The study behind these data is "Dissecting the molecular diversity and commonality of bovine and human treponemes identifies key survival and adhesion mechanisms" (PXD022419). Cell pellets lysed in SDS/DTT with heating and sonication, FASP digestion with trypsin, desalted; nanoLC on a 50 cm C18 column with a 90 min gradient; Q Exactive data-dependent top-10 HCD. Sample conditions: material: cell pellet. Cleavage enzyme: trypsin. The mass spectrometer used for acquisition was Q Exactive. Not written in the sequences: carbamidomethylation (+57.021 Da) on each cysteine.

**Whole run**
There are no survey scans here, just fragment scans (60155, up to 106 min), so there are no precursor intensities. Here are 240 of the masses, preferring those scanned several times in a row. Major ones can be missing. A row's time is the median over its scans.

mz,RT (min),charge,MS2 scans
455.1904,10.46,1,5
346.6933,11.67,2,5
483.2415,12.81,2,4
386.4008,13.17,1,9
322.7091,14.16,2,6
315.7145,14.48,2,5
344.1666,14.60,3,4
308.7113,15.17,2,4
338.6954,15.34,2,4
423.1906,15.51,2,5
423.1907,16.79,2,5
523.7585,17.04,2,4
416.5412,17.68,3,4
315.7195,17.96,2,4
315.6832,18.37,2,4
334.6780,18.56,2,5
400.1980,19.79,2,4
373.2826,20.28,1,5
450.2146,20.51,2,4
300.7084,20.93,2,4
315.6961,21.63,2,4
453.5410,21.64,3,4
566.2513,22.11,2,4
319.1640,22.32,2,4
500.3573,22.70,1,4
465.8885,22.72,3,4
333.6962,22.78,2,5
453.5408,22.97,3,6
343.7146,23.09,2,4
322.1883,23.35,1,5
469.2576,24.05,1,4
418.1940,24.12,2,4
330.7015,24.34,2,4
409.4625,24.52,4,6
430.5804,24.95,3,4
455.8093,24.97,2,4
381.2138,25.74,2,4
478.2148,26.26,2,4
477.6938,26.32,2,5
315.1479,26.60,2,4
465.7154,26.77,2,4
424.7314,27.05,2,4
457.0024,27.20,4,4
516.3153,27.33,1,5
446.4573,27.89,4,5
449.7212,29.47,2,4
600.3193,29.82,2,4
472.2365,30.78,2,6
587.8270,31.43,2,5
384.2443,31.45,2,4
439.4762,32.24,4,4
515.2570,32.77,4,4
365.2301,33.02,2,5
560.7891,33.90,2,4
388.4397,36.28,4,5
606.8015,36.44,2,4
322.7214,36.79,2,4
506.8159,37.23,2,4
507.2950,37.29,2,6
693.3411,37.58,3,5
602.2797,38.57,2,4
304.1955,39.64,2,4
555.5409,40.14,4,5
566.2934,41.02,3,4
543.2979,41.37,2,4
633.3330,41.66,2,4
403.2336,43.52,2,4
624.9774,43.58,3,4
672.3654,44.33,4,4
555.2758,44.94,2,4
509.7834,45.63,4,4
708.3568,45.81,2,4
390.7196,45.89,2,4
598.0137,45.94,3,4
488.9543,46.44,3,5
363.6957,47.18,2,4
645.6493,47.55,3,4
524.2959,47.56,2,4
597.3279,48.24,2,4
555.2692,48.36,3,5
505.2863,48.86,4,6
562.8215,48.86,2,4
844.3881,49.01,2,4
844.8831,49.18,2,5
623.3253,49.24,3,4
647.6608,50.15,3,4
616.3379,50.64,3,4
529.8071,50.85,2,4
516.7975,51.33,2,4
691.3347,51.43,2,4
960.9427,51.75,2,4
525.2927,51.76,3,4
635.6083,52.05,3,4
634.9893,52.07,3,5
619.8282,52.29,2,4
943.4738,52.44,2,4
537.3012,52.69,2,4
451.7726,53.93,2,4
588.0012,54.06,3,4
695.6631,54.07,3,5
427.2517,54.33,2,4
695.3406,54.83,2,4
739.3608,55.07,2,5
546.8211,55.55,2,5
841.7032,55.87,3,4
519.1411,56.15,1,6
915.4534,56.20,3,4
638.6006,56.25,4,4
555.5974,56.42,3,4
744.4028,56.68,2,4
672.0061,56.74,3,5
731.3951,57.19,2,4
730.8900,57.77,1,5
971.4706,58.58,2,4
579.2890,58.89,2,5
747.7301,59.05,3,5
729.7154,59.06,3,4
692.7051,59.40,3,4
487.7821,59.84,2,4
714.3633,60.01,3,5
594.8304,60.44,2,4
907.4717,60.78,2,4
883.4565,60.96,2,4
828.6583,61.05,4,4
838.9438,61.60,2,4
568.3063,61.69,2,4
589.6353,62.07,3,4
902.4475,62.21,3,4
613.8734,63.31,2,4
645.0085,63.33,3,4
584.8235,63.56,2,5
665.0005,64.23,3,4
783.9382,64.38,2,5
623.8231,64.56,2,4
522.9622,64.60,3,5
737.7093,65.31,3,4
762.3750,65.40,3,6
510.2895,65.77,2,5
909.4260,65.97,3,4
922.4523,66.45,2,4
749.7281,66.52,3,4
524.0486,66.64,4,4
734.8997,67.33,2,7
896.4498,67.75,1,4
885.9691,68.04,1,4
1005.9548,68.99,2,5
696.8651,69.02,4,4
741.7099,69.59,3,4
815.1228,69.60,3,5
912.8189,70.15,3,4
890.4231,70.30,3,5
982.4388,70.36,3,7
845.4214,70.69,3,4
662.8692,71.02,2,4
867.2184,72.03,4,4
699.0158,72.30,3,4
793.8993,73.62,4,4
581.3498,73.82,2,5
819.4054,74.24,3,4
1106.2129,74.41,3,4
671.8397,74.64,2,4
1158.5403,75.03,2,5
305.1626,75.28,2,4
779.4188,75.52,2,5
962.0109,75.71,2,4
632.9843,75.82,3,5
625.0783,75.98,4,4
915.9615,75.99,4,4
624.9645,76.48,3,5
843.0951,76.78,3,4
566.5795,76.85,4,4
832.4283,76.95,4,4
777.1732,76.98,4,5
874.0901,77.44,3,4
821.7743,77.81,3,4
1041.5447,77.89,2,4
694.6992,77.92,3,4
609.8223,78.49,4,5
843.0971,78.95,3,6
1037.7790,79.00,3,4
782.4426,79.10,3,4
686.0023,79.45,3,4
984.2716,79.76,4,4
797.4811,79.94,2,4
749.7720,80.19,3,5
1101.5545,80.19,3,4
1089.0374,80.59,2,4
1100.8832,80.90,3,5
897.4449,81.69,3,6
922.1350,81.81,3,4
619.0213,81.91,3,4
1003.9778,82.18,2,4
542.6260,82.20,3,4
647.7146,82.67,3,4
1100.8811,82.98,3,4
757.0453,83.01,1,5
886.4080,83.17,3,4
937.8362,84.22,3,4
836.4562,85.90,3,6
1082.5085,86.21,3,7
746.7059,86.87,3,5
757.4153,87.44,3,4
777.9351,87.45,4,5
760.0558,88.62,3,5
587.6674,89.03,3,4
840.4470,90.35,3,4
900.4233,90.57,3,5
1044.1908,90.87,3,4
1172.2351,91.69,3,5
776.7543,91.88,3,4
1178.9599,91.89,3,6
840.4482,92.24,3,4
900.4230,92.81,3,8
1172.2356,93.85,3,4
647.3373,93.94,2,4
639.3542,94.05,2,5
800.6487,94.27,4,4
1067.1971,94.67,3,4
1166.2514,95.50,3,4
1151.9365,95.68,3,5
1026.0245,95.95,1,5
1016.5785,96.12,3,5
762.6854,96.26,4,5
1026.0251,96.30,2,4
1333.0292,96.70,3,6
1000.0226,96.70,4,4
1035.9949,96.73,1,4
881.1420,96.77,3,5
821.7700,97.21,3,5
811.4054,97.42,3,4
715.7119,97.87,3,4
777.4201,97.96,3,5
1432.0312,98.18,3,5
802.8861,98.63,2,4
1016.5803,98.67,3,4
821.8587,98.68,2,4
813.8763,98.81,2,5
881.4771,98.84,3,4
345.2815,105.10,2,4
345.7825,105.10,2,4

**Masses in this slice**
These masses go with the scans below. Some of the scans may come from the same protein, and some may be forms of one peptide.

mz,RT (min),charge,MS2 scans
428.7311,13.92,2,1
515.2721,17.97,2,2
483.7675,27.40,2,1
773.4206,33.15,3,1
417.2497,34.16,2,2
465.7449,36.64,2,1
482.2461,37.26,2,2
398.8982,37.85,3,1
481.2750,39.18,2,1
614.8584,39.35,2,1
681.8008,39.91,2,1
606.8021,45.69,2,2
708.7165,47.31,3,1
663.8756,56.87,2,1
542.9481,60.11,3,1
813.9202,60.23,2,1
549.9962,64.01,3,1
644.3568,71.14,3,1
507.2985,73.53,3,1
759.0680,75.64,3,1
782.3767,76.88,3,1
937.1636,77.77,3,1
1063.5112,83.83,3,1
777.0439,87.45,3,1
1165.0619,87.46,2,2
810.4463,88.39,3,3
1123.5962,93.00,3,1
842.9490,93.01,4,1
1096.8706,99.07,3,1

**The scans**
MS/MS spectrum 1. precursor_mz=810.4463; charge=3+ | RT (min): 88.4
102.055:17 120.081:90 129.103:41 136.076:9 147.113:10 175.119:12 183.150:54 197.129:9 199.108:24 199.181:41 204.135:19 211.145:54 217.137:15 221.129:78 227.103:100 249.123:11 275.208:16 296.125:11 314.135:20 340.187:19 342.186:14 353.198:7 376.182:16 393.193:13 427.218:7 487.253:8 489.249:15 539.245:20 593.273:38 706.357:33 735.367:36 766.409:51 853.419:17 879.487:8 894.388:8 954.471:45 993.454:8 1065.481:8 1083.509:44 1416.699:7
Top candidate: LIPLMILNMLEGKDLPVYGDGK
Confidence: low, 60%
Not ruled out: something else (low, 40%)
Ion assignments:
102.055 17 imm. E
120.081 90 ?
129.103 41 y1-H2O
136.076 9 imm. Y
147.113 10 y1
175.119 12 ?
183.150 54 ?
197.129 9 ?
199.108 24 ?
199.181 41 a2
204.135 19 y2
211.145 54 ?
217.137 15 ?
221.129 78 ?
227.103 100 ?
249.123 11 ?
275.208 16 ?
296.125 11 ?
314.135 20 ?
340.187 19 ?
342.186 14 ?
353.198 7 ?
376.182 16 y4
393.193 13 ?
427.218 7 ?
487.253 8 ?
489.249 15 ?
539.245 20 y5
593.273 38 ?
706.357 33 ?
735.367 36 y7
766.409 51 ?
853.419 17 ?
879.487 8 ?
894.388 8 ?
954.471 45 ?
993.454 8 ?
1065.481 8 ?
1083.509 44 ?
1416.699 7 ?
Likely interfering peptide: TSM(ox)DSDKIVENIETFLAEMSR (3+, m/z 811.38): y1 175.119, y3 393.193, y5 593.273, y6 706.357, y7 853.419, b8 894.388, y8 954.471, b9 993.454, y9 1083.509

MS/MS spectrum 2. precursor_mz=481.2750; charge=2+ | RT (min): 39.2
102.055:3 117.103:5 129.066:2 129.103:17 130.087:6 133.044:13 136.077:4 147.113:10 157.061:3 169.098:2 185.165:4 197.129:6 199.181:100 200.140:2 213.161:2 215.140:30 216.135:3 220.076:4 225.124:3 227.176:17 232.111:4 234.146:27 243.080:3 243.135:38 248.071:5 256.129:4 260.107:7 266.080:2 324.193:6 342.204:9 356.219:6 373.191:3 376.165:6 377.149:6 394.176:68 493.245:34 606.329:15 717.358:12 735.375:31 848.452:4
Top candidate: LIEIVCSK
Confidence: very high, 99%
Not ruled out: none
Ion assignments:
102.055 3 imm. E
117.103 5 ?
129.066 2 ?
129.103 17 y1-H2O
130.087 6 y1-NH3
133.044 13 imm. C(cam)
136.077 4 ?
147.113 10 y1
157.061 3 ?
169.098 2 ?
185.165 4 internal IV-CO
197.129 6 ?
199.181 100 a2
200.140 2 ?
213.161 2 internal IV
215.140 30 internal IE-CO
216.135 3 y2-H2O
220.076 4 internal CS-CO
225.124 3 internal IE-H2O
227.176 17 b2
232.111 4 internal VC-CO
234.146 27 y2
243.080 3 ?
243.135 38 internal IE
248.071 5 internal CS
256.129 4 ?
260.107 7 internal VC
266.080 2 ?
324.193 6 internal EIV-H2O
342.204 9 internal EIV
356.219 6 b3
373.191 3 internal IVC
376.165 6 y3-H2O
377.149 6 y3-NH3
394.176 68 y3
493.245 34 y4
606.329 15 y5
717.358 12 y6-H2O
735.375 31 y6
848.452 4 y7

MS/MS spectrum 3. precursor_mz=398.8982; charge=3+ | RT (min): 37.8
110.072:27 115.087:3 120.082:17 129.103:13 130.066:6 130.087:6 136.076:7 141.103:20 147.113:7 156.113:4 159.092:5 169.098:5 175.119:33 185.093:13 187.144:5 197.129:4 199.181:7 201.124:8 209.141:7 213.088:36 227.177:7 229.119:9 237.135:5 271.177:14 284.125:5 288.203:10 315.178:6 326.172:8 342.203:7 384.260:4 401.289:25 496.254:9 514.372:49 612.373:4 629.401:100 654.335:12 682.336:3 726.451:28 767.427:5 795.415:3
Top candidate: QIRDWIHVK
Confidence: low, 60%
Not ruled out: something else (low, 40%)
Ion assignments:
110.072 27 imm. H
115.087 3 ?
120.082 17 ?
129.103 13 y1-H2O
130.066 6 ?
130.087 6 y1-NH3
136.076 7 ?
141.103 20 ?
147.113 7 y1
156.113 4 ?
159.092 5 imm. W
169.098 5 ?
175.119 33 ?
185.093 13 ?
187.144 5 ?
197.129 4 ?
199.181 7 ?
201.124 8 ?
209.141 7 ?
213.088 36 ?
227.177 7 ?
229.119 9 ?
237.135 5 ?
271.177 14 ?
284.125 5 ?
288.203 10 ?
315.178 6 ?
326.172 8 ?
342.203 7 ?
384.260 4 ?
401.289 25 ?
496.254 9 b4-NH3
514.372 49 ?
612.373 4 ?
629.401 100 ?
654.335 12 ?
682.336 3 b5-NH3
726.451 28 ?
767.427 5 ?
795.415 3 b6-NH3
Likely interfering peptide: APDIIIR (2+, m/z 399.25): b2 169.098, y1 175.119, b3 284.125, y2 288.203, y3 401.289, y4 514.372, y5 629.401, y6 726.451

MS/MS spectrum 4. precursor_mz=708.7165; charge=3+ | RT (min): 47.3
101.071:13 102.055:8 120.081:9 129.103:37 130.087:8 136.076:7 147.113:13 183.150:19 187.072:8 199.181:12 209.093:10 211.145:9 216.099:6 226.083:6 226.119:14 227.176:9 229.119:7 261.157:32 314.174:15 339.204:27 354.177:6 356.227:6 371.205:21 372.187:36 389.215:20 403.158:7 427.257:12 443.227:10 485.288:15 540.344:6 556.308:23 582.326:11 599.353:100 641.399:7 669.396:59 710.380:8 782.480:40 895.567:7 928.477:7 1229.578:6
Top candidate: NKAELLILDGENSQPIQNK
Confidence: very high, 99%
Not ruled out: none
Ion assignments:
101.071 13 imm. Q
102.055 8 imm. E
120.081 9 ?
129.103 37 y1-H2O
130.087 8 y1-NH3
136.076 7 ?
147.113 13 y1
183.150 19 internal PI-CO
187.072 8 internal GE
199.181 12 internal LL-CO
209.093 10 ?
211.145 9 internal PI
216.099 6 internal SQ
226.083 6 ?
226.119 14 b2-NH3
227.176 9 internal LL
229.119 7 internal LD
261.157 32 y2
314.174 15 internal AEL
339.204 27 internal QPI
354.177 6 ?
356.227 6 ?
371.205 21 y3-H2O
372.187 36 y3-NH3
389.215 20 y3
403.158 7 ?
427.257 12 internal AELL
443.227 10 b4
485.288 15 ?
540.344 6 ?
556.308 23 b5
582.326 11 y5-NH3
599.353 100 y5
641.399 7 a6
669.396 59 b6
710.380 8 y6-NH3
782.480 40 b7
895.567 7 b8
928.477 7 ?
1229.578 6 y11

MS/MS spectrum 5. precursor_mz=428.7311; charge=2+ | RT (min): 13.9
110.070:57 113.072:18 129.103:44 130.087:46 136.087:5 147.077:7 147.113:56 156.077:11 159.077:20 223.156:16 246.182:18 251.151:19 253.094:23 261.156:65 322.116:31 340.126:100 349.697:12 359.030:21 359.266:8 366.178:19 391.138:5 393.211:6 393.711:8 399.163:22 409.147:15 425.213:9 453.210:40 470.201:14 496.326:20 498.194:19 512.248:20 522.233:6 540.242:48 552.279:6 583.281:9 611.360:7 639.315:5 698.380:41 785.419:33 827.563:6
Top candidate: ASSDHIVK
Confidence: moderate, 70%
Not ruled out: ASSDHLVK (very low, 25%)
The sequence fits with Ile and with Leu.
Ion assignments, taking the likeliest candidate:
110.070 57 imm. H
113.072 18 ?
129.103 44 y1-H2O
130.087 46 y1-NH3
136.087 5 ?
147.077 7 ?
147.113 56 y1
156.077 11 ?
159.077 20 b2
223.156 16 ?
246.182 18 y2
251.151 19 ?
253.094 23 ?
261.156 65 ?
322.116 31 internal SDH-H2O
340.126 100 internal SDH
349.697 12 y6^2
359.030 21 ?
359.266 8 y3
366.178 19 internal DHI
391.138 5 ?
393.211 6 y7^2
393.711 8 ?
399.163 22 ?
409.147 15 ?
425.213 9 ?
453.210 40 internal SDHI
470.201 14 a5
496.326 20 y4
498.194 19 b5
512.248 20 ?
522.233 6 ?
540.242 48 ?
552.279 6 ?
583.281 9 ?
611.360 7 ?
639.315 5 ?
698.380 41 y6
785.419 33 y7
827.563 6 ?

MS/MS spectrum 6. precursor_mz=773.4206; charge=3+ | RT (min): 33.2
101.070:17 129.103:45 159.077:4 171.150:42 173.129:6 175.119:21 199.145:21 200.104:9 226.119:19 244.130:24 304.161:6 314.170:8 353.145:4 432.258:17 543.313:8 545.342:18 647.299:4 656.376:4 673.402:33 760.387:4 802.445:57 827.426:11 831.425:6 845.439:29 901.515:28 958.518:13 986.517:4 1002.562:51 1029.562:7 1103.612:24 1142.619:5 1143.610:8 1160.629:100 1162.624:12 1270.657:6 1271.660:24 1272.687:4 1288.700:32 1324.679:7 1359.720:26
Top candidate: KDFALTVGVGPGFALGLFNAIPN
Confidence: low, 55%
Not ruled out: something else (low, 45%)
Ion assignments:
101.070 17 ?
129.103 45 ?
159.077 4 ?
171.150 42 ?
173.129 6 ?
175.119 21 ?
199.145 21 ?
200.104 9 ?
226.119 19 b2-H2O
244.130 24 b2
304.161 6 ?
314.170 8 ?
353.145 4 ?
432.258 17 ?
543.313 8 b11^2
545.342 18 ?
647.299 4 ?
656.376 4 ?
673.402 33 ?
760.387 4 ?
802.445 57 ?
827.426 11 ?
831.425 6 ?
845.439 29 y8
901.515 28 ?
958.518 13 y9
986.517 4 ?
1002.562 51 ?
1029.562 7 y10
1103.612 24 ?
1142.619 5 b12
1143.610 8 ?
1160.629 100 ?
1162.624 12 ?
1270.657 6 ?
1271.660 24 b13-H2O
1272.687 4 b13-NH3
1288.700 32 ?
1324.679 7 ?
1359.720 26 ?

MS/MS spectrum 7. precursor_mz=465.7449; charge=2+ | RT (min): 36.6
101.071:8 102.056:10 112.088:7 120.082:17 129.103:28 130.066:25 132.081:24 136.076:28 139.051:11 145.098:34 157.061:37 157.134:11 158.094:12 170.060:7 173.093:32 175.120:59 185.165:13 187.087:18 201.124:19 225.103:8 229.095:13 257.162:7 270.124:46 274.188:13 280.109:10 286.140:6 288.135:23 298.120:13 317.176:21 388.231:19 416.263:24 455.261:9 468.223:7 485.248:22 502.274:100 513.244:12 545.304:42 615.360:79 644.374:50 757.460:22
Top candidate: EWINNVR
Confidence: very high, 99%
Not ruled out: none
Ion assignments:
101.071 8 ?
102.056 10 a1
112.088 7 imm. R-NH3
120.082 17 ?
129.103 28 ?
130.066 25 ?
132.081 24 ?
136.076 28 ?
139.051 11 ?
145.098 34 ?
157.061 37 ?
157.134 11 ?
158.094 12 y1-NH3
170.060 7 ?
173.093 32 ?
175.120 59 y1
185.165 13 ?
187.087 18 ?
201.124 19 ?
225.103 8 ?
229.095 13 ?
257.162 7 y2-NH3
270.124 46 ?
274.188 13 y2
280.109 10 ?
286.140 6 ?
288.135 23 a2
298.120 13 b2-H2O
317.176 21 ?
388.231 19 y3
416.263 24 ?
455.261 9 ?
468.223 7 ?
485.248 22 y4-NH3
502.274 100 y4
513.244 12 ?
545.304 42 ?
615.360 79 y5
644.374 50 ?
757.460 22 ?
Likely interfering peptide: TAIVEGLAR (2+, m/z 465.28): b2 173.093, y4 416.263, y5 545.304, y6 644.374, y7 757.460

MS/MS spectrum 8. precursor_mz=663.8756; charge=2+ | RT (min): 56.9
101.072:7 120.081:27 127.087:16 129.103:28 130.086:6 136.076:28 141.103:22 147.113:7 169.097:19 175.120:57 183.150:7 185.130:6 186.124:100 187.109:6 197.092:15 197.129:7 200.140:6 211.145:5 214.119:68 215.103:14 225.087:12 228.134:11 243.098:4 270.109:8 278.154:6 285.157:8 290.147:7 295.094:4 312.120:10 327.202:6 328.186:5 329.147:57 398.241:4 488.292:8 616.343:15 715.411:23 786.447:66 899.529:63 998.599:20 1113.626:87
Top candidate: NVDVLAVNIVDR
Confidence: very high, 99%
Not ruled out: none
Ion assignments:
101.072 7 ?
120.081 27 ?
127.087 16 ?
129.103 28 ?
130.086 6 ?
136.076 28 ?
141.103 22 ?
147.113 7 ?
169.097 19 ?
175.120 57 y1
183.150 7 ?
185.130 6 internal LA
186.124 100 a2
187.109 6 internal VD-CO
197.092 15 b2-NH3
197.129 7 ?
200.140 6 internal NI-CO
211.145 5 ?
214.119 68 b2
215.103 14 internal VD
225.087 12 ?
228.134 11 internal NI
243.098 4 ?
270.109 8 ?
278.154 6 ?
285.157 8 internal AVN
290.147 7 y2
295.094 4 ?
312.120 10 b3-NH3
327.202 6 internal VNI
328.186 5 internal DVL
329.147 57 b3
398.241 4 internal LAVN
488.292 8 ?
616.343 15 y5
715.411 23 y6
786.447 66 y7
899.529 63 y8
998.599 20 y9
1113.626 87 y10

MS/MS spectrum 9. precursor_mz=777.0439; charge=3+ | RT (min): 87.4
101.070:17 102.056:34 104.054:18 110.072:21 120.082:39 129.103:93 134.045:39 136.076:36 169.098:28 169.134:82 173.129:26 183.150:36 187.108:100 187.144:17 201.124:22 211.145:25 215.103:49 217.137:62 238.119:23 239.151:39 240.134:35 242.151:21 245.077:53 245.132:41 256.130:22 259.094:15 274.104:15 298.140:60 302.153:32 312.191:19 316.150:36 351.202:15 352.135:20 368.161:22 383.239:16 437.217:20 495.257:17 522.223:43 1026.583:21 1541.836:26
Top candidate: LMGYFPITNSLEEALQKMED
Confidence: low, 60%
Not ruled out: something else (low, 40%)
Ion assignments:
101.070 17 imm. Q
102.056 34 imm. E
104.054 18 imm. M
110.072 21 ?
120.082 39 imm. F
129.103 93 ?
134.045 39 y1
136.076 36 imm. Y
169.098 28 ?
169.134 82 ?
173.129 26 ?
183.150 36 ?
187.108 100 ?
187.144 17 ?
201.124 22 ?
211.145 25 ?
215.103 49 ?
217.137 62 a2
238.119 23 ?
239.151 39 ?
240.134 35 ?
242.151 21 ?
245.077 53 y2-H2O
245.132 41 b2
256.130 22 ?
259.094 15 ?
274.104 15 ?
298.140 60 ?
302.153 32 b3
312.191 19 internal PIT
316.150 36 ?
351.202 15 ?
352.135 20 internal MGY
368.161 22 internal GYF
383.239 16 ?
437.217 20 ?
495.257 17 ?
522.223 43 y4
1026.583 21 ?
1541.836 26 ?

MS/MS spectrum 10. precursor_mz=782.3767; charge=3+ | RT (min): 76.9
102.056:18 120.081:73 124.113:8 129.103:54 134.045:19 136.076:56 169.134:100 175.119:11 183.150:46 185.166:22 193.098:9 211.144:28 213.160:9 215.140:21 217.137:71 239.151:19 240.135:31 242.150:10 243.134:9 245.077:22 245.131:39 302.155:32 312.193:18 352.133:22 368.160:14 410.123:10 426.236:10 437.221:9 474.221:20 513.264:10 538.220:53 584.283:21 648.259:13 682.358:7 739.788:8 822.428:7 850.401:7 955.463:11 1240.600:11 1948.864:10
Top candidate: LMGYFPITNSLEEALQKM(ox)ED
Confidence: high, 90%
Not ruled out: none
Ion assignments:
102.056 18 imm. E
120.081 73 imm. F
124.113 8 ?
129.103 54 ?
134.045 19 y1
136.076 56 imm. Y
169.134 100 ?
175.119 11 ?
183.150 46 internal PI-CO
185.166 22 ?
193.098 9 ?
211.144 28 internal PI
213.160 9 ?
215.140 21 internal IT
217.137 71 a2
239.151 19 ?
240.135 31 ?
242.150 10 internal LQ
243.134 9 internal LE
245.077 22 y2-H2O
245.131 39 b2
302.155 32 b3
312.193 18 internal PIT
352.133 22 internal MGY
368.160 14 internal GYF
410.123 10 y3
426.236 10 internal PITN
437.221 9 ?
474.221 20 y4-CH4SO
513.264 10 ?
538.220 53 y4
584.283 21 ?
648.259 13 y5-H2O
682.358 7 ?
739.788 8 ?
822.428 7 b7
850.401 7 y7
955.463 11 ?
1240.600 11 ?
1948.864 10 ?

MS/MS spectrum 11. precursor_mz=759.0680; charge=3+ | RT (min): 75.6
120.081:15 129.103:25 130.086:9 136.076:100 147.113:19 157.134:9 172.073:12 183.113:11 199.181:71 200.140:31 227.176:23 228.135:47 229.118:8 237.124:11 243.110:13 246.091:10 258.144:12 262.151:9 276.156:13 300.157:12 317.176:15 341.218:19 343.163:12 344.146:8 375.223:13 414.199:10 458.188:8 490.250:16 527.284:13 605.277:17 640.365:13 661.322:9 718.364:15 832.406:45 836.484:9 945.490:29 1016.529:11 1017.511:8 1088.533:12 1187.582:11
Top candidate: IINLDALTYAGNALNLDDVEK
Confidence: very high, 99%
Not ruled out: none
Ion assignments:
120.081 15 ?
129.103 25 y1-H2O
130.086 9 y1-NH3
136.076 100 imm. Y
147.113 19 y1
157.134 9 ?
172.073 12 internal GN
183.113 11 ?
199.181 71 a2
200.140 31 internal IN-CO
227.176 23 b2
228.135 47 internal IN
229.118 8 internal LD
237.124 11 ?
243.110 13 internal AGN
246.091 10 ?
258.144 12 y2-H2O
262.151 9 ?
276.156 13 y2
300.157 12 internal LDA
317.176 15 ?
341.218 19 b3
343.163 12 internal NLD
344.146 8 internal LDD
375.223 13 y3
414.199 10 internal NLDA
458.188 8 internal NLDD
490.250 16 y4
527.284 13 ?
605.277 17 y5
640.365 13 b6
661.322 9 ?
718.364 15 y6
832.406 45 y7
836.484 9 b8-H2O
945.490 29 y8
1016.529 11 y9
1017.511 8 ?
1088.533 12 ?
1187.582 11 y11

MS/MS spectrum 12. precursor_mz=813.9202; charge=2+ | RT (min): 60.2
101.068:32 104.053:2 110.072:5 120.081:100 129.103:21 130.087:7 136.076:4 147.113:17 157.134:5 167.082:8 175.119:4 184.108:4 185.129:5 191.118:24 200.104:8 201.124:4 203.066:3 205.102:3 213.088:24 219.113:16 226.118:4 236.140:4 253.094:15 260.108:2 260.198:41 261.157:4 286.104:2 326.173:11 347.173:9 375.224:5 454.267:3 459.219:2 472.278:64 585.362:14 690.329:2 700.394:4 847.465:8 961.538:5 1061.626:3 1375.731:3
Top candidate: DHNEAVFLILENGR
Confidence: low, 60%
Not ruled out: something else (low, 40%)
Ion assignments:
101.068 32 ?
104.053 2 ?
110.072 5 imm. H
120.081 100 imm. F
129.103 21 ?
130.087 7 ?
136.076 4 ?
147.113 17 ?
157.134 5 ?
167.082 8 ?
175.119 4 y1
184.108 4 ?
185.129 5 ?
191.118 24 ?
200.104 8 ?
201.124 4 ?
203.066 3 ?
205.102 3 ?
213.088 24 ?
219.113 16 ?
226.118 4 ?
236.140 4 ?
253.094 15 b2
260.108 2 ?
260.198 41 ?
261.157 4 ?
286.104 2 ?
326.173 11 ?
347.173 9 ?
375.224 5 ?
454.267 3 ?
459.219 2 ?
472.278 64 y8-H2O^2
585.362 14 ?
690.329 2 ?
700.394 4 ?
847.465 8 ?
961.538 5 y8
1061.626 3 ?
1375.731 3 ?

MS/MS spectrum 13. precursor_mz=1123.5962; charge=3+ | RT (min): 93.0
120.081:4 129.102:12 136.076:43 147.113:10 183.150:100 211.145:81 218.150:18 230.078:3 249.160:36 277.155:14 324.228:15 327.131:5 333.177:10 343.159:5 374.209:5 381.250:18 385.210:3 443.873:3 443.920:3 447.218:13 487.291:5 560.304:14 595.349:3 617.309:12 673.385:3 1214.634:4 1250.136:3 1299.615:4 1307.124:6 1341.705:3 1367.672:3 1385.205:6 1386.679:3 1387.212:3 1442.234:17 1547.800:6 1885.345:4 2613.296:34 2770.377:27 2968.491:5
Top candidate: YIPIIGVDATTEAVEAIRDGYLYATILNDAK
Confidence: high, 90%
Not ruled out: none
Ion assignments:
120.081 4 ?
129.102 12 y1-H2O
136.076 43 imm. Y
147.113 10 y1
183.150 100 ?
211.145 81 ?
218.150 18 y2
230.078 3 ?
249.160 36 a2
277.155 14 b2
324.228 15 internal IPI
327.131 5 ?
333.177 10 y3
343.159 5 internal LND
374.209 5 b3
381.250 18 internal PIIG
385.210 3 internal IGVD
443.873 3 ?
443.920 3 ?
447.218 13 y4
487.291 5 b4
560.304 14 y5
595.349 3 internal PIIGVD
617.309 12 ?
673.385 3 y6
1214.634 4 ?
1250.136 3 ?
1299.615 4 ?
1307.124 6 ?
1341.705 3 y12
1367.672 3 ?
1385.205 6 y26^2
1386.679 3 ?
1387.212 3 ?
1442.234 17 ?
1547.800 6 ?
1885.345 4 ?
2613.296 34 y24
2770.377 27 ?
2968.491 5 ?

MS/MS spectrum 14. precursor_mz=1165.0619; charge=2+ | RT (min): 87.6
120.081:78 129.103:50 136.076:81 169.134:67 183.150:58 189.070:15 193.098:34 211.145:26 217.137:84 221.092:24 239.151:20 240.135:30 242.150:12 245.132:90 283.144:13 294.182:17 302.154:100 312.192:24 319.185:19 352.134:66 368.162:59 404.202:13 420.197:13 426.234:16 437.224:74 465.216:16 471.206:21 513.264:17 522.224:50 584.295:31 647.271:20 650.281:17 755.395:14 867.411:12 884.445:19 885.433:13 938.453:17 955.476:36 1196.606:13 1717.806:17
Compared with scan 10, the neutral mass is about 16.00 Da lighter. The peaks in common include that scan's b2 and b3. Moved by the same mass: scan 10's y4 to 522.224.
Top candidate: LMGYFPITNSLEEALQKMED
Confidence: high, 90%
Not ruled out: none
Ion assignments:
120.081 78 imm. F
129.103 50 ?
136.076 81 imm. Y
169.134 67 ?
183.150 58 ?
189.070 15 ?
193.098 34 ?
211.145 26 ?
217.137 84 a2
221.092 24 ?
239.151 20 ?
240.135 30 ?
242.150 12 ?
245.132 90 b2
283.144 13 ?
294.182 17 internal PIT-H2O
302.154 100 b3
312.192 24 internal PIT
319.185 19 ?
352.134 66 internal MGY
368.162 59 internal GYF
404.202 13 ?
420.197 13 ?
426.234 16 internal PITN
437.224 74 a4
465.216 16 b4
471.206 21 ?
513.264 17 internal PITNS
522.224 50 y4
584.295 31 ?
647.271 20 ?
650.281 17 y5
755.395 14 ?
867.411 12 ?
884.445 19 ?
885.433 13 ?
938.453 17 ?
955.476 36 ?
1196.606 13 ?
1717.806 17 y15

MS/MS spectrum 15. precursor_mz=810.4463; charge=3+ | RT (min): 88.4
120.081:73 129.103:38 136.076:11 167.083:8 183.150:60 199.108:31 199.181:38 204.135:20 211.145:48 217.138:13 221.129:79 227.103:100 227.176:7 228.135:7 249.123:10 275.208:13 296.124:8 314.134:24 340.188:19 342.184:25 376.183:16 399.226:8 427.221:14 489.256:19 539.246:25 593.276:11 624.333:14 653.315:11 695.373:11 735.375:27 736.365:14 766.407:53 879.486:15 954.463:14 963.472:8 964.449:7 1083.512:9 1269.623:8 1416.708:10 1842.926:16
Top candidate: LIPLMILNMLEGKDLPVYGDGK
Confidence: high, 90%
Not ruled out: none
Ion assignments:
120.081 73 ?
129.103 38 y1-H2O
136.076 11 imm. Y
167.083 8 ?
183.150 60 ?
199.108 31 ?
199.181 38 a2
204.135 20 y2
211.145 48 ?
217.138 13 ?
221.129 79 ?
227.103 100 ?
227.176 7 b2
228.135 7 ?
249.123 10 ?
275.208 13 ?
296.124 8 ?
314.134 24 ?
340.188 19 ?
342.184 25 ?
376.183 16 y4
399.226 8 ?
427.221 14 ?
489.256 19 ?
539.246 25 y5
593.276 11 ?
624.333 14 ?
653.315 11 ?
695.373 11 ?
735.375 27 y7
736.365 14 ?
766.407 53 ?
879.486 15 ?
954.463 14 ?
963.472 8 y9
964.449 7 ?
1083.512 9 ?
1269.623 8 ?
1416.708 10 ?
1842.926 16 ?
Likely interfering peptide: TFPEIPSEIFENFIAASFDKK (3+, m/z 810.75): b2 249.123, y2 275.208, y5 624.333, y6 695.373, y7 766.407, y16 1842.926

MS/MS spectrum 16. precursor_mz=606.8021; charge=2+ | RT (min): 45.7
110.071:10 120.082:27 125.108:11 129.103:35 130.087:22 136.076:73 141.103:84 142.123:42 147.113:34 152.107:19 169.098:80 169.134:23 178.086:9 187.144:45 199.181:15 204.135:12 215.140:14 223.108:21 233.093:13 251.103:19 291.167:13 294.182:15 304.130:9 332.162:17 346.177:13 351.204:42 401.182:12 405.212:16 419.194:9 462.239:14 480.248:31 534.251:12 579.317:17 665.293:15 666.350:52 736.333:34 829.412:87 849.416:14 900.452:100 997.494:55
Top candidate: YSILAMENSGK
Confidence: very high, 99%
Not ruled out: none
Ion assignments:
110.071 10 ?
120.082 27 ?
125.108 11 ?
129.103 35 y1-H2O
130.087 22 y1-NH3
136.076 73 imm. Y
141.103 84 ?
142.123 42 ?
147.113 34 y1
152.107 19 ?
169.098 80 ?
169.134 23 ?
178.086 9 ?
187.144 45 ?
199.181 15 ?
204.135 12 y2
215.140 14 ?
223.108 21 a2
233.093 13 b2-H2O
251.103 19 b2
291.167 13 y3
294.182 15 ?
304.130 9 ?
332.162 17 ?
346.177 13 b3-H2O
351.204 42 ?
401.182 12 ?
405.212 16 y4
419.194 9 ?
462.239 14 ?
480.248 31 ?
534.251 12 y5
579.317 17 ?
665.293 15 y6
666.350 52 ?
736.333 34 y7
829.412 87 ?
849.416 14 y8
900.452 100 ?
997.494 55 ?
Likely interfering peptide: LTPAYSVEGFK (2+, m/z 606.32): b2 215.140, y2 294.182, y3 351.204, y4 480.248, y5 579.317, y6 666.350, y7 829.412, y8 900.452

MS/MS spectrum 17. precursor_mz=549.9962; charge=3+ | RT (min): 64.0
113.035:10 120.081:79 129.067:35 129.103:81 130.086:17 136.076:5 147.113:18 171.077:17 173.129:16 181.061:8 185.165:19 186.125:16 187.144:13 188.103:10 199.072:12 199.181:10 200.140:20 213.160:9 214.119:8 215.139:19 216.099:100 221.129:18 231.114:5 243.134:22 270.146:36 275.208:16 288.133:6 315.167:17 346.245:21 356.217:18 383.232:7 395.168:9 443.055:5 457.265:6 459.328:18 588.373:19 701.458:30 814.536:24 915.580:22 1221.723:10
Top candidate: TNVLGTFTLLEIAKK
Confidence: very high, 99%
Not ruled out: none
Ion assignments:
113.035 10 ?
120.081 79 imm. F
129.067 35 ?
129.103 81 y1-H2O
130.086 17 y1-NH3
136.076 5 ?
147.113 18 y1
171.077 17 ?
173.129 16 ?
181.061 8 ?
185.165 19 internal VL-CO
186.125 16 internal NV-CO
187.144 13 internal TL-CO
188.103 10 a2
199.072 12 b2-NH3
199.181 10 ?
200.140 20 internal AK
213.160 9 internal VL
214.119 8 internal NV
215.139 19 internal TL
216.099 100 b2
221.129 18 ?
231.114 5 ?
243.134 22 internal LE
270.146 36 ?
275.208 16 y2
288.133 6 ?
315.167 17 b3
346.245 21 y3
356.217 18 internal LLE
383.232 7 ?
395.168 9 ?
443.055 5 ?
457.265 6 internal TLLE
459.328 18 y4
588.373 19 y5
701.458 30 y6
814.536 24 y7
915.580 22 y8
1221.723 10 ?

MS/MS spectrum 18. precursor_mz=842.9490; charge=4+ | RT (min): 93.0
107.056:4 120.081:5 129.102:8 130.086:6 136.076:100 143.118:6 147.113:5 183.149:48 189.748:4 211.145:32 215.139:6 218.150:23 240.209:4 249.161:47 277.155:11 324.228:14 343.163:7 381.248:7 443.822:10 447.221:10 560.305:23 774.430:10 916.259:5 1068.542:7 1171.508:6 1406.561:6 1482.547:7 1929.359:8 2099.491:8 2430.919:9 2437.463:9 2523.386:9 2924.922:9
Same neutral mass as scan 13, in a different charge state and at about the same time. The peaks in common include that scan's b2, y1, y2, y4 and y5.
Top candidate: YIPIIGVDATTEAVEAIRDGYLYATILNDAK
Confidence: low, 60%
Not ruled out: something else (low, 40%)
Ion assignments:
107.056 4 ?
120.081 5 ?
129.102 8 y1-H2O
130.086 6 y1-NH3
136.076 100 imm. Y
143.118 6 ?
147.113 5 y1
183.149 48 internal IP-CO
189.748 4 ?
211.145 32 internal IP
215.139 6 internal TI
218.150 23 y2
240.209 4 ?
249.161 47 a2
277.155 11 b2
324.228 14 internal IPI
343.163 7 internal LND
381.248 7 internal PIIG
443.822 10 ?
447.221 10 y4
560.305 23 y5
774.430 10 y7
916.259 5 ?
1068.542 7 ?
1171.508 6 ?
1406.561 6 ?
1482.547 7 ?
1929.359 8 ?
2099.491 8 ?
2430.919 9 ?
2437.463 9 ?
2523.386 9 ?
2924.922 9 ?

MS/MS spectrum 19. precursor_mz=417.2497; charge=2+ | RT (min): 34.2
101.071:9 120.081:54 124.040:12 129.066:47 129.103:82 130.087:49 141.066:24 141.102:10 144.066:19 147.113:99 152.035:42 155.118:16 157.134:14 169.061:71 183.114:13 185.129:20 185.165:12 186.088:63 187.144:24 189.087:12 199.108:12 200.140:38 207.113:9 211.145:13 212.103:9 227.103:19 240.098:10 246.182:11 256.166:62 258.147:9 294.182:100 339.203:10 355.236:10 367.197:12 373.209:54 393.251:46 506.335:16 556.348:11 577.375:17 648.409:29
Top candidate: GQAAIVFK
Confidence: very high, 99%
Not ruled out: none
Ion assignments:
101.071 9 imm. Q
120.081 54 imm. F
124.040 12 ?
129.066 47 ?
129.103 82 y1-H2O
130.087 49 y1-NH3
141.066 24 ?
141.102 10 ?
144.066 19 ?
147.113 99 y1
152.035 42 ?
155.118 16 ?
157.134 14 internal AI-CO
169.061 71 b2-NH3
183.114 13 ?
185.129 20 internal AI
185.165 12 ?
186.088 63 b2
187.144 24 ?
189.087 12 ?
199.108 12 ?
200.140 38 ?
207.113 9 ?
211.145 13 ?
212.103 9 ?
227.103 19 ?
240.098 10 b3-NH3
246.182 11 ?
256.166 62 internal AAI
258.147 9 ?
294.182 100 y2
339.203 10 ?
355.236 10 internal AAIV
367.197 12 ?
373.209 54 ?
393.251 46 y3
506.335 16 y4
556.348 11 ?
577.375 17 y5
648.409 29 y6

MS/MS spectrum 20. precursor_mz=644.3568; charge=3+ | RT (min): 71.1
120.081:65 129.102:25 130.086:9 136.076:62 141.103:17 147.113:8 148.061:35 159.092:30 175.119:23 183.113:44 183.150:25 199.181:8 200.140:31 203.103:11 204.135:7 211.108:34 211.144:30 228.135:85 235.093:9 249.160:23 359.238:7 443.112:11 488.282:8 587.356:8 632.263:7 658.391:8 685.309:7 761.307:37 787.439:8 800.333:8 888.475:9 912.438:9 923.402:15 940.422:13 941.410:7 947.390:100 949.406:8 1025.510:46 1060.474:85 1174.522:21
Top candidate: YIPIIGVDATTEAVEAIR
Confidence: high, 90%
Not ruled out: none
Ion assignments:
120.081 65 ?
129.102 25 ?
130.086 9 ?
136.076 62 imm. Y
141.103 17 ?
147.113 8 ?
148.061 35 ?
159.092 30 ?
175.119 23 y1
183.113 44 ?
183.150 25 ?
199.181 8 ?
200.140 31 ?
203.103 11 ?
204.135 7 ?
211.108 34 ?
211.144 30 ?
228.135 85 ?
235.093 9 ?
249.160 23 a2
359.238 7 y3
443.112 11 ?
488.282 8 y4
587.356 8 y5
632.263 7 ?
658.391 8 y6
685.309 7 ?
761.307 37 ?
787.439 8 y7
800.333 8 ?
888.475 9 y8
912.438 9 ?
923.402 15 ?
940.422 13 ?
941.410 7 ?
947.390 100 ?
949.406 8 ?
1025.510 46 ?
1060.474 85 ?
1174.522 21 ?

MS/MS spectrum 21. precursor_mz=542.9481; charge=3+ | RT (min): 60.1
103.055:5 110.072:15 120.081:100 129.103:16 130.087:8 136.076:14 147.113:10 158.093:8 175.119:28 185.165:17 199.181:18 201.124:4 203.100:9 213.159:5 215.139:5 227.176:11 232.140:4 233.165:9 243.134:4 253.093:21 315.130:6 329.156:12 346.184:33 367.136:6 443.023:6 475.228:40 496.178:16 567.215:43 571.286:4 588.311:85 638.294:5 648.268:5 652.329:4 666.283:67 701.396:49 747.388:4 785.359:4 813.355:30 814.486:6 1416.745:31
Top candidate: DHNEAVFLILENGR
Confidence: very high, 99%
Not ruled out: none
Ion assignments:
103.055 5 ?
110.072 15 imm. H
120.081 100 imm. F
129.103 16 ?
130.087 8 ?
136.076 14 ?
147.113 10 ?
158.093 8 y1-NH3
175.119 28 y1
185.165 17 ?
199.181 18 internal LI-CO
201.124 4 ?
203.100 9 ?
213.159 5 ?
215.139 5 internal LE-CO
227.176 11 internal LI
232.140 4 y2
233.165 9 ?
243.134 4 internal LE
253.093 21 b2
315.130 6 internal NEA
329.156 12 y3-NH3
346.184 33 y3
367.136 6 b3
443.023 6 ?
475.228 40 y4
496.178 16 b4
567.215 43 b5
571.286 4 y5-NH3
588.311 85 y5
638.294 5 a6
648.268 5 b6-H2O
652.329 4 ?
666.283 67 b6
701.396 49 y6
747.388 4 y13-H2O^2
785.359 4 a7
813.355 30 b7
814.486 6 y7
1416.745 31 ?

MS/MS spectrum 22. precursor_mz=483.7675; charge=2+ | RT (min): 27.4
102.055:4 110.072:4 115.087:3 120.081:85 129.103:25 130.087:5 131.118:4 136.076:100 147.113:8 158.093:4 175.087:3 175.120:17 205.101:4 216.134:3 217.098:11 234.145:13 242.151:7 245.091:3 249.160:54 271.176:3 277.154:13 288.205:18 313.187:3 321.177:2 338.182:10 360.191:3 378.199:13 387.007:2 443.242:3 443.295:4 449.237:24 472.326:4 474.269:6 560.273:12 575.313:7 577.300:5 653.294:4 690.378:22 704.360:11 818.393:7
Top candidate: LYIQAGSSK
Confidence: very high, 99%
Not ruled out: none
Ion assignments:
102.055 4 ?
110.072 4 ?
115.087 3 ?
120.081 85 ?
129.103 25 y1-H2O
130.087 5 y1-NH3
131.118 4 ?
136.076 100 imm. Y
147.113 8 y1
158.093 4 ?
175.087 3 ?
175.120 17 ?
205.101 4 ?
216.134 3 y2-H2O
217.098 11 ?
234.145 13 y2
242.151 7 internal IQ
245.091 3 ?
249.160 54 a2
271.176 3 ?
277.154 13 b2
288.205 18 ?
313.187 3 internal IQA
321.177 2 y3
338.182 10 ?
360.191 3 y4-H2O
378.199 13 y4
387.007 2 ?
443.242 3 ?
443.295 4 ?
449.237 24 y5
472.326 4 ?
474.269 6 ?
560.273 12 y6-NH3
575.313 7 ?
577.300 5 y6
653.294 4 ?
690.378 22 y7
704.360 11 ?
818.393 7 ?

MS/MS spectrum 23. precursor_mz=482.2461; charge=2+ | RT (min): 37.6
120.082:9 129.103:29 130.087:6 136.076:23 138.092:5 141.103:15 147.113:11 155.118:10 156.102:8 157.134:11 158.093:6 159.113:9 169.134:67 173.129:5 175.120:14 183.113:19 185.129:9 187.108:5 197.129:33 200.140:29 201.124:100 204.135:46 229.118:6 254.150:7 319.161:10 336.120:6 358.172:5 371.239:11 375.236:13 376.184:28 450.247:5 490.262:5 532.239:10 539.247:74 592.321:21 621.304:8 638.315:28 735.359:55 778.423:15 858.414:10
Compared with scan 15, the neutral mass is about 1465.84 Da lighter. The peaks in common include that scan's y2, y4 and y5.
Top candidate: DLPVYGDGK
Confidence: very high, 99%
Not ruled out: none
Ion assignments:
120.082 9 ?
129.103 29 y1-H2O
130.087 6 y1-NH3
136.076 23 imm. Y
138.092 5 ?
141.103 15 ?
147.113 11 y1
155.118 10 ?
156.102 8 ?
157.134 11 ?
158.093 6 ?
159.113 9 ?
169.134 67 internal PV-CO
173.129 5 ?
175.120 14 ?
183.113 19 ?
185.129 9 ?
187.108 5 y2-NH3
197.129 33 internal PV
200.140 29 ?
201.124 100 a2
204.135 46 y2
229.118 6 b2
254.150 7 ?
319.161 10 y3
336.120 6 internal YGD
358.172 5 y4-H2O
371.239 11 ?
375.236 13 ?
376.184 28 y4
450.247 5 ?
490.262 5 ?
532.239 10 internal PVYGD
539.247 74 y5
592.321 21 ?
621.304 8 ?
638.315 28 y6
735.359 55 ?
778.423 15 ?
858.414 10 ?

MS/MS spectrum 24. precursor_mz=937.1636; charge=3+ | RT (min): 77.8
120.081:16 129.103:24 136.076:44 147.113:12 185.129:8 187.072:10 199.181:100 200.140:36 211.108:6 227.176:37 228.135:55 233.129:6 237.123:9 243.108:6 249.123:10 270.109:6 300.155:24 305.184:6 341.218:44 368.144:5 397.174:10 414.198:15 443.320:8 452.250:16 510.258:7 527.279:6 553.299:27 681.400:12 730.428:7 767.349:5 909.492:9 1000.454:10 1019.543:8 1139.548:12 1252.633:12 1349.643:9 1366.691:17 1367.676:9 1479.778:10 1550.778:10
Against scan 11, the neutral mass is about 534.29 Da heavier. Shared peaks include scan 11's b2, b3 and y1. Moved by the same mass: scan 11's y3 to 909.492 (y8 here), y5 to 1139.548 (y10 here), y6 to 1252.633 (y11 here), y7 to 1366.691 (y12 here), y8 to 1479.778 (y13 here).
Top candidate: IINLDALTYAGNALNLDDVEKTFGTK
Confidence: very high, 99%
Not ruled out: none
Ion assignments:
120.081 16 imm. F
129.103 24 y1-H2O
136.076 44 imm. Y
147.113 12 y1
185.129 8 internal AL
187.072 10 internal DA
199.181 100 a2
200.140 36 internal IN-CO
211.108 6 ?
227.176 37 b2
228.135 55 internal IN
233.129 6 ?
237.123 9 ?
243.108 6 internal AGN
249.123 10 internal TF
270.109 6 ?
300.155 24 internal LDA
305.184 6 y3
341.218 44 b3
368.144 5 ?
397.174 10 ?
414.198 15 internal NLDA
443.320 8 ?
452.250 16 y4
510.258 7 ?
527.279 6 ?
553.299 27 y5
681.400 12 y6
730.428 7 ?
767.349 5 ?
909.492 9 y8
1000.454 10 ?
1019.543 8 ?
1139.548 12 y10
1252.633 12 y11
1349.643 9 y12-NH3
1366.691 17 y12
1367.676 9 ?
1479.778 10 y13
1550.778 10 y14

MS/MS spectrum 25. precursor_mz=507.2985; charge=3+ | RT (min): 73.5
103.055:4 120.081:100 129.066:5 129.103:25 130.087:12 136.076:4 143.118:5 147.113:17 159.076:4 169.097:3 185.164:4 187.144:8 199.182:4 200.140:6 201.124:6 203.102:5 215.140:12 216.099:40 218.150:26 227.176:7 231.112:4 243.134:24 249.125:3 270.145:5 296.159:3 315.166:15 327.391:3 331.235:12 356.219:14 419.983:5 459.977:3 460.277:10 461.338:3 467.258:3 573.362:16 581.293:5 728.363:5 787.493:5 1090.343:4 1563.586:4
Compared with scan 17, the neutral mass is about 128.09 Da lighter. Recurring here: scan 17's b2, b3 and y1. Moved by the same mass: scan 17's y3 to 218.150 (y2 here), y4 to 331.235 (y3 here), y5 to 460.277 (y4 here), y6 to 573.362 (y5 here), y8 to 787.493 (y7 here).
Top candidate: TNVLGTFTLLEIAK
Confidence: very high, 99%
Not ruled out: none
Ion assignments:
103.055 4 ?
120.081 100 imm. F
129.066 5 ?
129.103 25 y1-H2O
130.087 12 y1-NH3
136.076 4 ?
143.118 5 ?
147.113 17 y1
159.076 4 internal GT
169.097 3 ?
185.164 4 ?
187.144 8 internal TL-CO
199.182 4 internal LL-CO
200.140 6 y2-H2O
201.124 6 y2-NH3
203.102 5 ?
215.140 12 internal TL
216.099 40 b2
218.150 26 y2
227.176 7 internal LL
231.112 4 internal TF-H2O
243.134 24 internal LE
249.125 3 internal TF
270.145 5 ?
296.159 3 ?
315.166 15 b3
327.391 3 ?
331.235 12 y3
356.219 14 internal LLE
419.983 5 ?
459.977 3 ?
460.277 10 y4
461.338 3 ?
467.258 3 b5-H2O
573.362 16 y5
581.293 5 ?
728.363 5 ?
787.493 5 y7
1090.343 4 ?
1563.586 4 ?

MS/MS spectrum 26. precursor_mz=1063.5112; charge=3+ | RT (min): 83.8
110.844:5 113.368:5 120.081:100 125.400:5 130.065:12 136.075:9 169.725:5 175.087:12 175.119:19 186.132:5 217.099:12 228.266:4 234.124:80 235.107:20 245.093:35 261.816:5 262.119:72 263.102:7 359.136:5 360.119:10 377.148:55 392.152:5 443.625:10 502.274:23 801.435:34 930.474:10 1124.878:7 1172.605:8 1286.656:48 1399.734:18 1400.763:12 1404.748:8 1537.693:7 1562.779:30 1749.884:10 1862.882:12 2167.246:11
Top candidate: NFDFESGLTDTVNWYLNNKEWINNVR
Confidence: high, 90%
Not ruled out: none
Ion assignments:
110.844 5 ?
113.368 5 ?
120.081 100 imm. F
125.400 5 ?
130.065 12 ?
136.075 9 imm. Y
169.725 5 ?
175.087 12 ?
175.119 19 y1
186.132 5 ?
217.099 12 ?
228.266 4 ?
234.124 80 a2
235.107 20 internal FD-CO
245.093 35 b2-NH3
261.816 5 ?
262.119 72 b2
263.102 7 internal FD
359.136 5 b3-H2O
360.119 10 b3-NH3
377.148 55 b3
392.152 5 ?
443.625 10 ?
502.274 23 y4
801.435 34 y6
930.474 10 y7
1124.878 7 ?
1172.605 8 y9
1286.656 48 y10
1399.734 18 y11
1400.763 12 ?
1404.748 8 ?
1537.693 7 ?
1562.779 30 y12
1749.884 10 ?
1862.882 12 ?
2167.246 11 ?

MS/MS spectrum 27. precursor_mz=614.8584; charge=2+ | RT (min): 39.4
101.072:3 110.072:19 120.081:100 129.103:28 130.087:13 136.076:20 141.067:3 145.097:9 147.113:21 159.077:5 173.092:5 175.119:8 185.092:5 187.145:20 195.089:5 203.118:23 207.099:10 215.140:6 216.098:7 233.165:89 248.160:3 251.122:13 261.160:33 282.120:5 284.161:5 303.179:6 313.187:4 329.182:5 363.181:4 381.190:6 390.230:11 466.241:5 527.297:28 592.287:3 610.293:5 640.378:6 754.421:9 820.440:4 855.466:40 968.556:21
Top candidate: LFITNIHGSVK
Confidence: very high, 99%
Not ruled out: none
Ion assignments:
101.072 3 ?
110.072 19 imm. H
120.081 100 imm. F
129.103 28 y1-H2O
130.087 13 y1-NH3
136.076 20 ?
141.067 3 ?
145.097 9 ?
147.113 21 y1
159.077 5 ?
173.092 5 ?
175.119 8 ?
185.092 5 ?
187.145 20 internal IT-CO
195.089 5 internal HG
203.118 23 ?
207.099 10 ?
215.140 6 internal IT
216.098 7 internal TN
233.165 89 a2
248.160 3 ?
251.122 13 ?
261.160 33 b2
282.120 5 internal HGS
284.161 5 ?
303.179 6 ?
313.187 4 ?
329.182 5 internal ITN
363.181 4 ?
381.190 6 internal HGSV
390.230 11 y4
466.241 5 internal TNIH
527.297 28 y5
592.287 3 ?
610.293 5 ?
640.378 6 y6
754.421 9 y7
820.440 4 ?
855.466 40 y8
968.556 21 y9

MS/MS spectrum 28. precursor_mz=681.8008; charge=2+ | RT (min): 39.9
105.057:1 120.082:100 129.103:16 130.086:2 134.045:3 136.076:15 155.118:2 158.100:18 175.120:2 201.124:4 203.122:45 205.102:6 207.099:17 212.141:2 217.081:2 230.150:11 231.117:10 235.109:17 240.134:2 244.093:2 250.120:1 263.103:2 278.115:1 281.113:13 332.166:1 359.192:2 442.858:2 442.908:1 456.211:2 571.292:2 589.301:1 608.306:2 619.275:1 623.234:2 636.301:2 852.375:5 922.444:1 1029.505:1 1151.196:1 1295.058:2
Top candidate: MVTKENYTDFD
Confidence: very high, 98%
Not ruled out: none
Ion assignments:
105.057 1 ?
120.082 100 imm. F
129.103 16 ?
130.086 2 ?
134.045 3 y1
136.076 15 imm. Y
155.118 2 ?
158.100 18 ?
175.120 2 ?
201.124 4 internal VT
203.122 45 a2
205.102 6 ?
207.099 17 ?
212.141 2 internal TK-H2O
217.081 2 internal TD
230.150 11 internal TK
231.117 10 b2
235.109 17 ?
240.134 2 ?
244.093 2 internal EN
250.120 1 internal NY-CO
263.103 2 y2-H2O
278.115 1 internal NY
281.113 13 y2
332.166 1 b3
359.192 2 internal TKE
442.858 2 ?
442.908 1 ?
456.211 2 ?
571.292 2 b5-H2O
589.301 1 b5
608.306 2 ?
619.275 1 ?
623.234 2 ?
636.301 2 ?
852.375 5 ?
922.444 1 ?
1029.505 1 ?
1151.196 1 ?
1295.058 2 ?

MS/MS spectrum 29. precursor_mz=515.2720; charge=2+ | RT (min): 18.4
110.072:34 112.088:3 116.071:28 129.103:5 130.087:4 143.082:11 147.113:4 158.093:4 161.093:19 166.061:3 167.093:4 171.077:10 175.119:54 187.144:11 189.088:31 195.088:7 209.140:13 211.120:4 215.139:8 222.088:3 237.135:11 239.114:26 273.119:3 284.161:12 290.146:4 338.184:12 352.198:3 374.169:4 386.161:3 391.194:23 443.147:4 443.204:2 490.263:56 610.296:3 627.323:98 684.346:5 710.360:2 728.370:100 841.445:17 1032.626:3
Top candidate: STITHVTDR
Confidence: very high, 99%
Not ruled out: none
Ion assignments:
110.072 34 imm. H
112.088 3 imm. R-NH3
116.071 28 ?
129.103 5 ?
130.087 4 ?
143.082 11 ?
147.113 4 ?
158.093 4 y1-NH3
161.093 19 a2
166.061 3 ?
167.093 4 ?
171.077 10 b2-H2O
175.119 54 y1
187.144 11 internal TI-CO
189.088 31 b2
195.088 7 ?
209.140 13 internal HV-CO
211.120 4 internal TH-CO
215.139 8 internal TI
222.088 3 ?
237.135 11 internal HV
239.114 26 internal TH
273.119 3 y2-NH3
284.161 12 b3-H2O
290.146 4 y2
338.184 12 internal THV
352.198 3 internal ITH
374.169 4 y3-NH3
386.161 3 ?
391.194 23 y3
443.147 4 ?
443.204 2 ?
490.263 56 y4
610.296 3 y5-NH3
627.323 98 y5
684.346 5 ?
710.360 2 y6-H2O
728.370 100 y6
841.445 17 ?
1032.626 3 ?

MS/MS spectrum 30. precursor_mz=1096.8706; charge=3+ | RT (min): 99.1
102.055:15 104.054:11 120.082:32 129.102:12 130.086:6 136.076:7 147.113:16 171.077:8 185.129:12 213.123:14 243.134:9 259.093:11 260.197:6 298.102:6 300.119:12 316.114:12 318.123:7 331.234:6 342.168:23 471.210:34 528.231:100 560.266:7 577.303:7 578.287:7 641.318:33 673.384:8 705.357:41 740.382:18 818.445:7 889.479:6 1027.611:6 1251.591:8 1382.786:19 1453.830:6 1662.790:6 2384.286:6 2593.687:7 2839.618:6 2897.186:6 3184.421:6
Top candidate: TSEFLTAFGDSIELILANNDDMALGAMDALK picked at isotope +2
Confidence: high, 90%
Not ruled out: none
Ion assignments:
102.055 15 imm. E
104.054 11 imm. M
120.082 32 imm. F
129.102 12 y1-H2O
130.086 6 y1-NH3
136.076 7 ?
147.113 16 y1
171.077 8 b2-H2O
185.129 12 ?
213.123 14 ?
243.134 9 ?
259.093 11 ?
260.197 6 y2
298.102 6 ?
300.119 12 b3-H2O
316.114 12 ?
318.123 7 b3
331.234 6 y3
342.168 23 ?
471.210 34 ?
528.231 100 ?
560.266 7 b5-H2O
577.303 7 y5
578.287 7 b5
641.318 33 ?
673.384 8 ?
705.357 41 y7
740.382 18 ?
818.445 7 y8
889.479 6 y9
1027.611 6 ?
1251.591 8 b12-H2O
1382.786 19 ?
1453.830 6 ?
1662.790 6 y16
2384.286 6 ?
2593.687 7 ?
2839.618 6 ?
2897.186 6 ?
3184.421 6 ?

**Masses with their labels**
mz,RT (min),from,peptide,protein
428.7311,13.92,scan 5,ASSDHIVK (I or L uncertain),rfbB
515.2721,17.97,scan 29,STITHVTDR,rfbB
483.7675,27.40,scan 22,LYIQAGSSK,Uncharacterized protein (A0A0B7GZY5)
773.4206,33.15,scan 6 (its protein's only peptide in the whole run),KDFALTVGVGPGFALGLFNAIPN (uncertain),"DUF2715 domain-containing protein (A0AAE6IW52), if the peptide is right (rests on one peptide)"
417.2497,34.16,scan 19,GQAAIVFK,mglB
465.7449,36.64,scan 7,EWINNVR,rfbB
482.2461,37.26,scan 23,DLPVYGDGK,rfbB
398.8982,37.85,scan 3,QIRDWIHVK (uncertain),"rfbB, if the peptide is right"
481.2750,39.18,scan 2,LIEIVCSK,rfbB
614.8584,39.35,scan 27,LFITNIHGSVK,Anti-sigma factor antagonist (A0A0B7H111)
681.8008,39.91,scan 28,MVTKENYTDFD,mglB
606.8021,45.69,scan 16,YSILAMENSGK,mglB
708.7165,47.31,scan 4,NKAELLILDGENSQPIQNK,mglB
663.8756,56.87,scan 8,NVDVLAVNIVDR,mglB
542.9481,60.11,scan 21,DHNEAVFLILENGR,rfbB
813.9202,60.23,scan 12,DHNEAVFLILENGR (uncertain),"rfbB, if the peptide is right"
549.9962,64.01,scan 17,TNVLGTFTLLEIAKK,rfbB
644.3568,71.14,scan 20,YIPIIGVDATTEAVEAIR,mglB
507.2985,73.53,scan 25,TNVLGTFTLLEIAK,rfbB
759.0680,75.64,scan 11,IINLDALTYAGNALNLDDVEK,rfbB
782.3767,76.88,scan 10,LMGYFPITNSLEEALQKM(ox)ED,Anti-sigma factor antagonist (A0A0B7H111)
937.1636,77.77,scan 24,IINLDALTYAGNALNLDDVEKTFGTK,rfbB
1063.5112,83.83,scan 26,NFDFESGLTDTVNWYLNNKEWINNVR,rfbB
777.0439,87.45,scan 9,LMGYFPITNSLEEALQKMED (uncertain),"Anti-sigma factor antagonist (A0A0B7H111), if the peptide is right"
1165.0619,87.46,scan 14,LMGYFPITNSLEEALQKMED,Anti-sigma factor antagonist (A0A0B7H111)
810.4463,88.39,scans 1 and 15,LIPLMILNMLEGKDLPVYGDGK,rfbB
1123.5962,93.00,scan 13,YIPIIGVDATTEAVEAIRDGYLYATILNDAK,mglB
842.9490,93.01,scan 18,YIPIIGVDATTEAVEAIRDGYLYATILNDAK (uncertain),"mglB, if the peptide is right"
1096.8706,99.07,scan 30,TSEFLTAFGDSIELILANNDDMALGAMDALK picked at isotope +2,mglB

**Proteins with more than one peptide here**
- Scans 2, 5, 7, 11, 15, 17, 21, 23, 24, 25, 26 and 29: 12 peptides of dTDP-glucose 4,6-dehydratase (rfbB, A0AAE6IU74, Treponema phagedenis). These scans cover residues 35-60, 109-123, 173-180, 208-229, 239-252, 274-281, 291-299 and 322-347 of its 362 residues. Scans 1, 3 and 12 may belong here too.
- Scans 4, 8, 13, 16, 19, 20, 28 and 30: 8 peptides of D-galactose/methyl-galactoside binding periplasmic protein MglB (mglB, A0A0B7GP39, Treponema phagedenis). These scans cover residues 55-73, 82-93, 184-194, 215-245, 255-293 and 323-333 of its 333 residues. Scan 18 may belong here too.
- Scans 10, 14 and 27: 2 peptides of Anti-sigma factor antagonist (FUT82_07460, A0A0B7H111, Treponema phagedenis). These scans cover residues 75-85 and 93-112 of its 112 residues. Scan 9 may belong here too.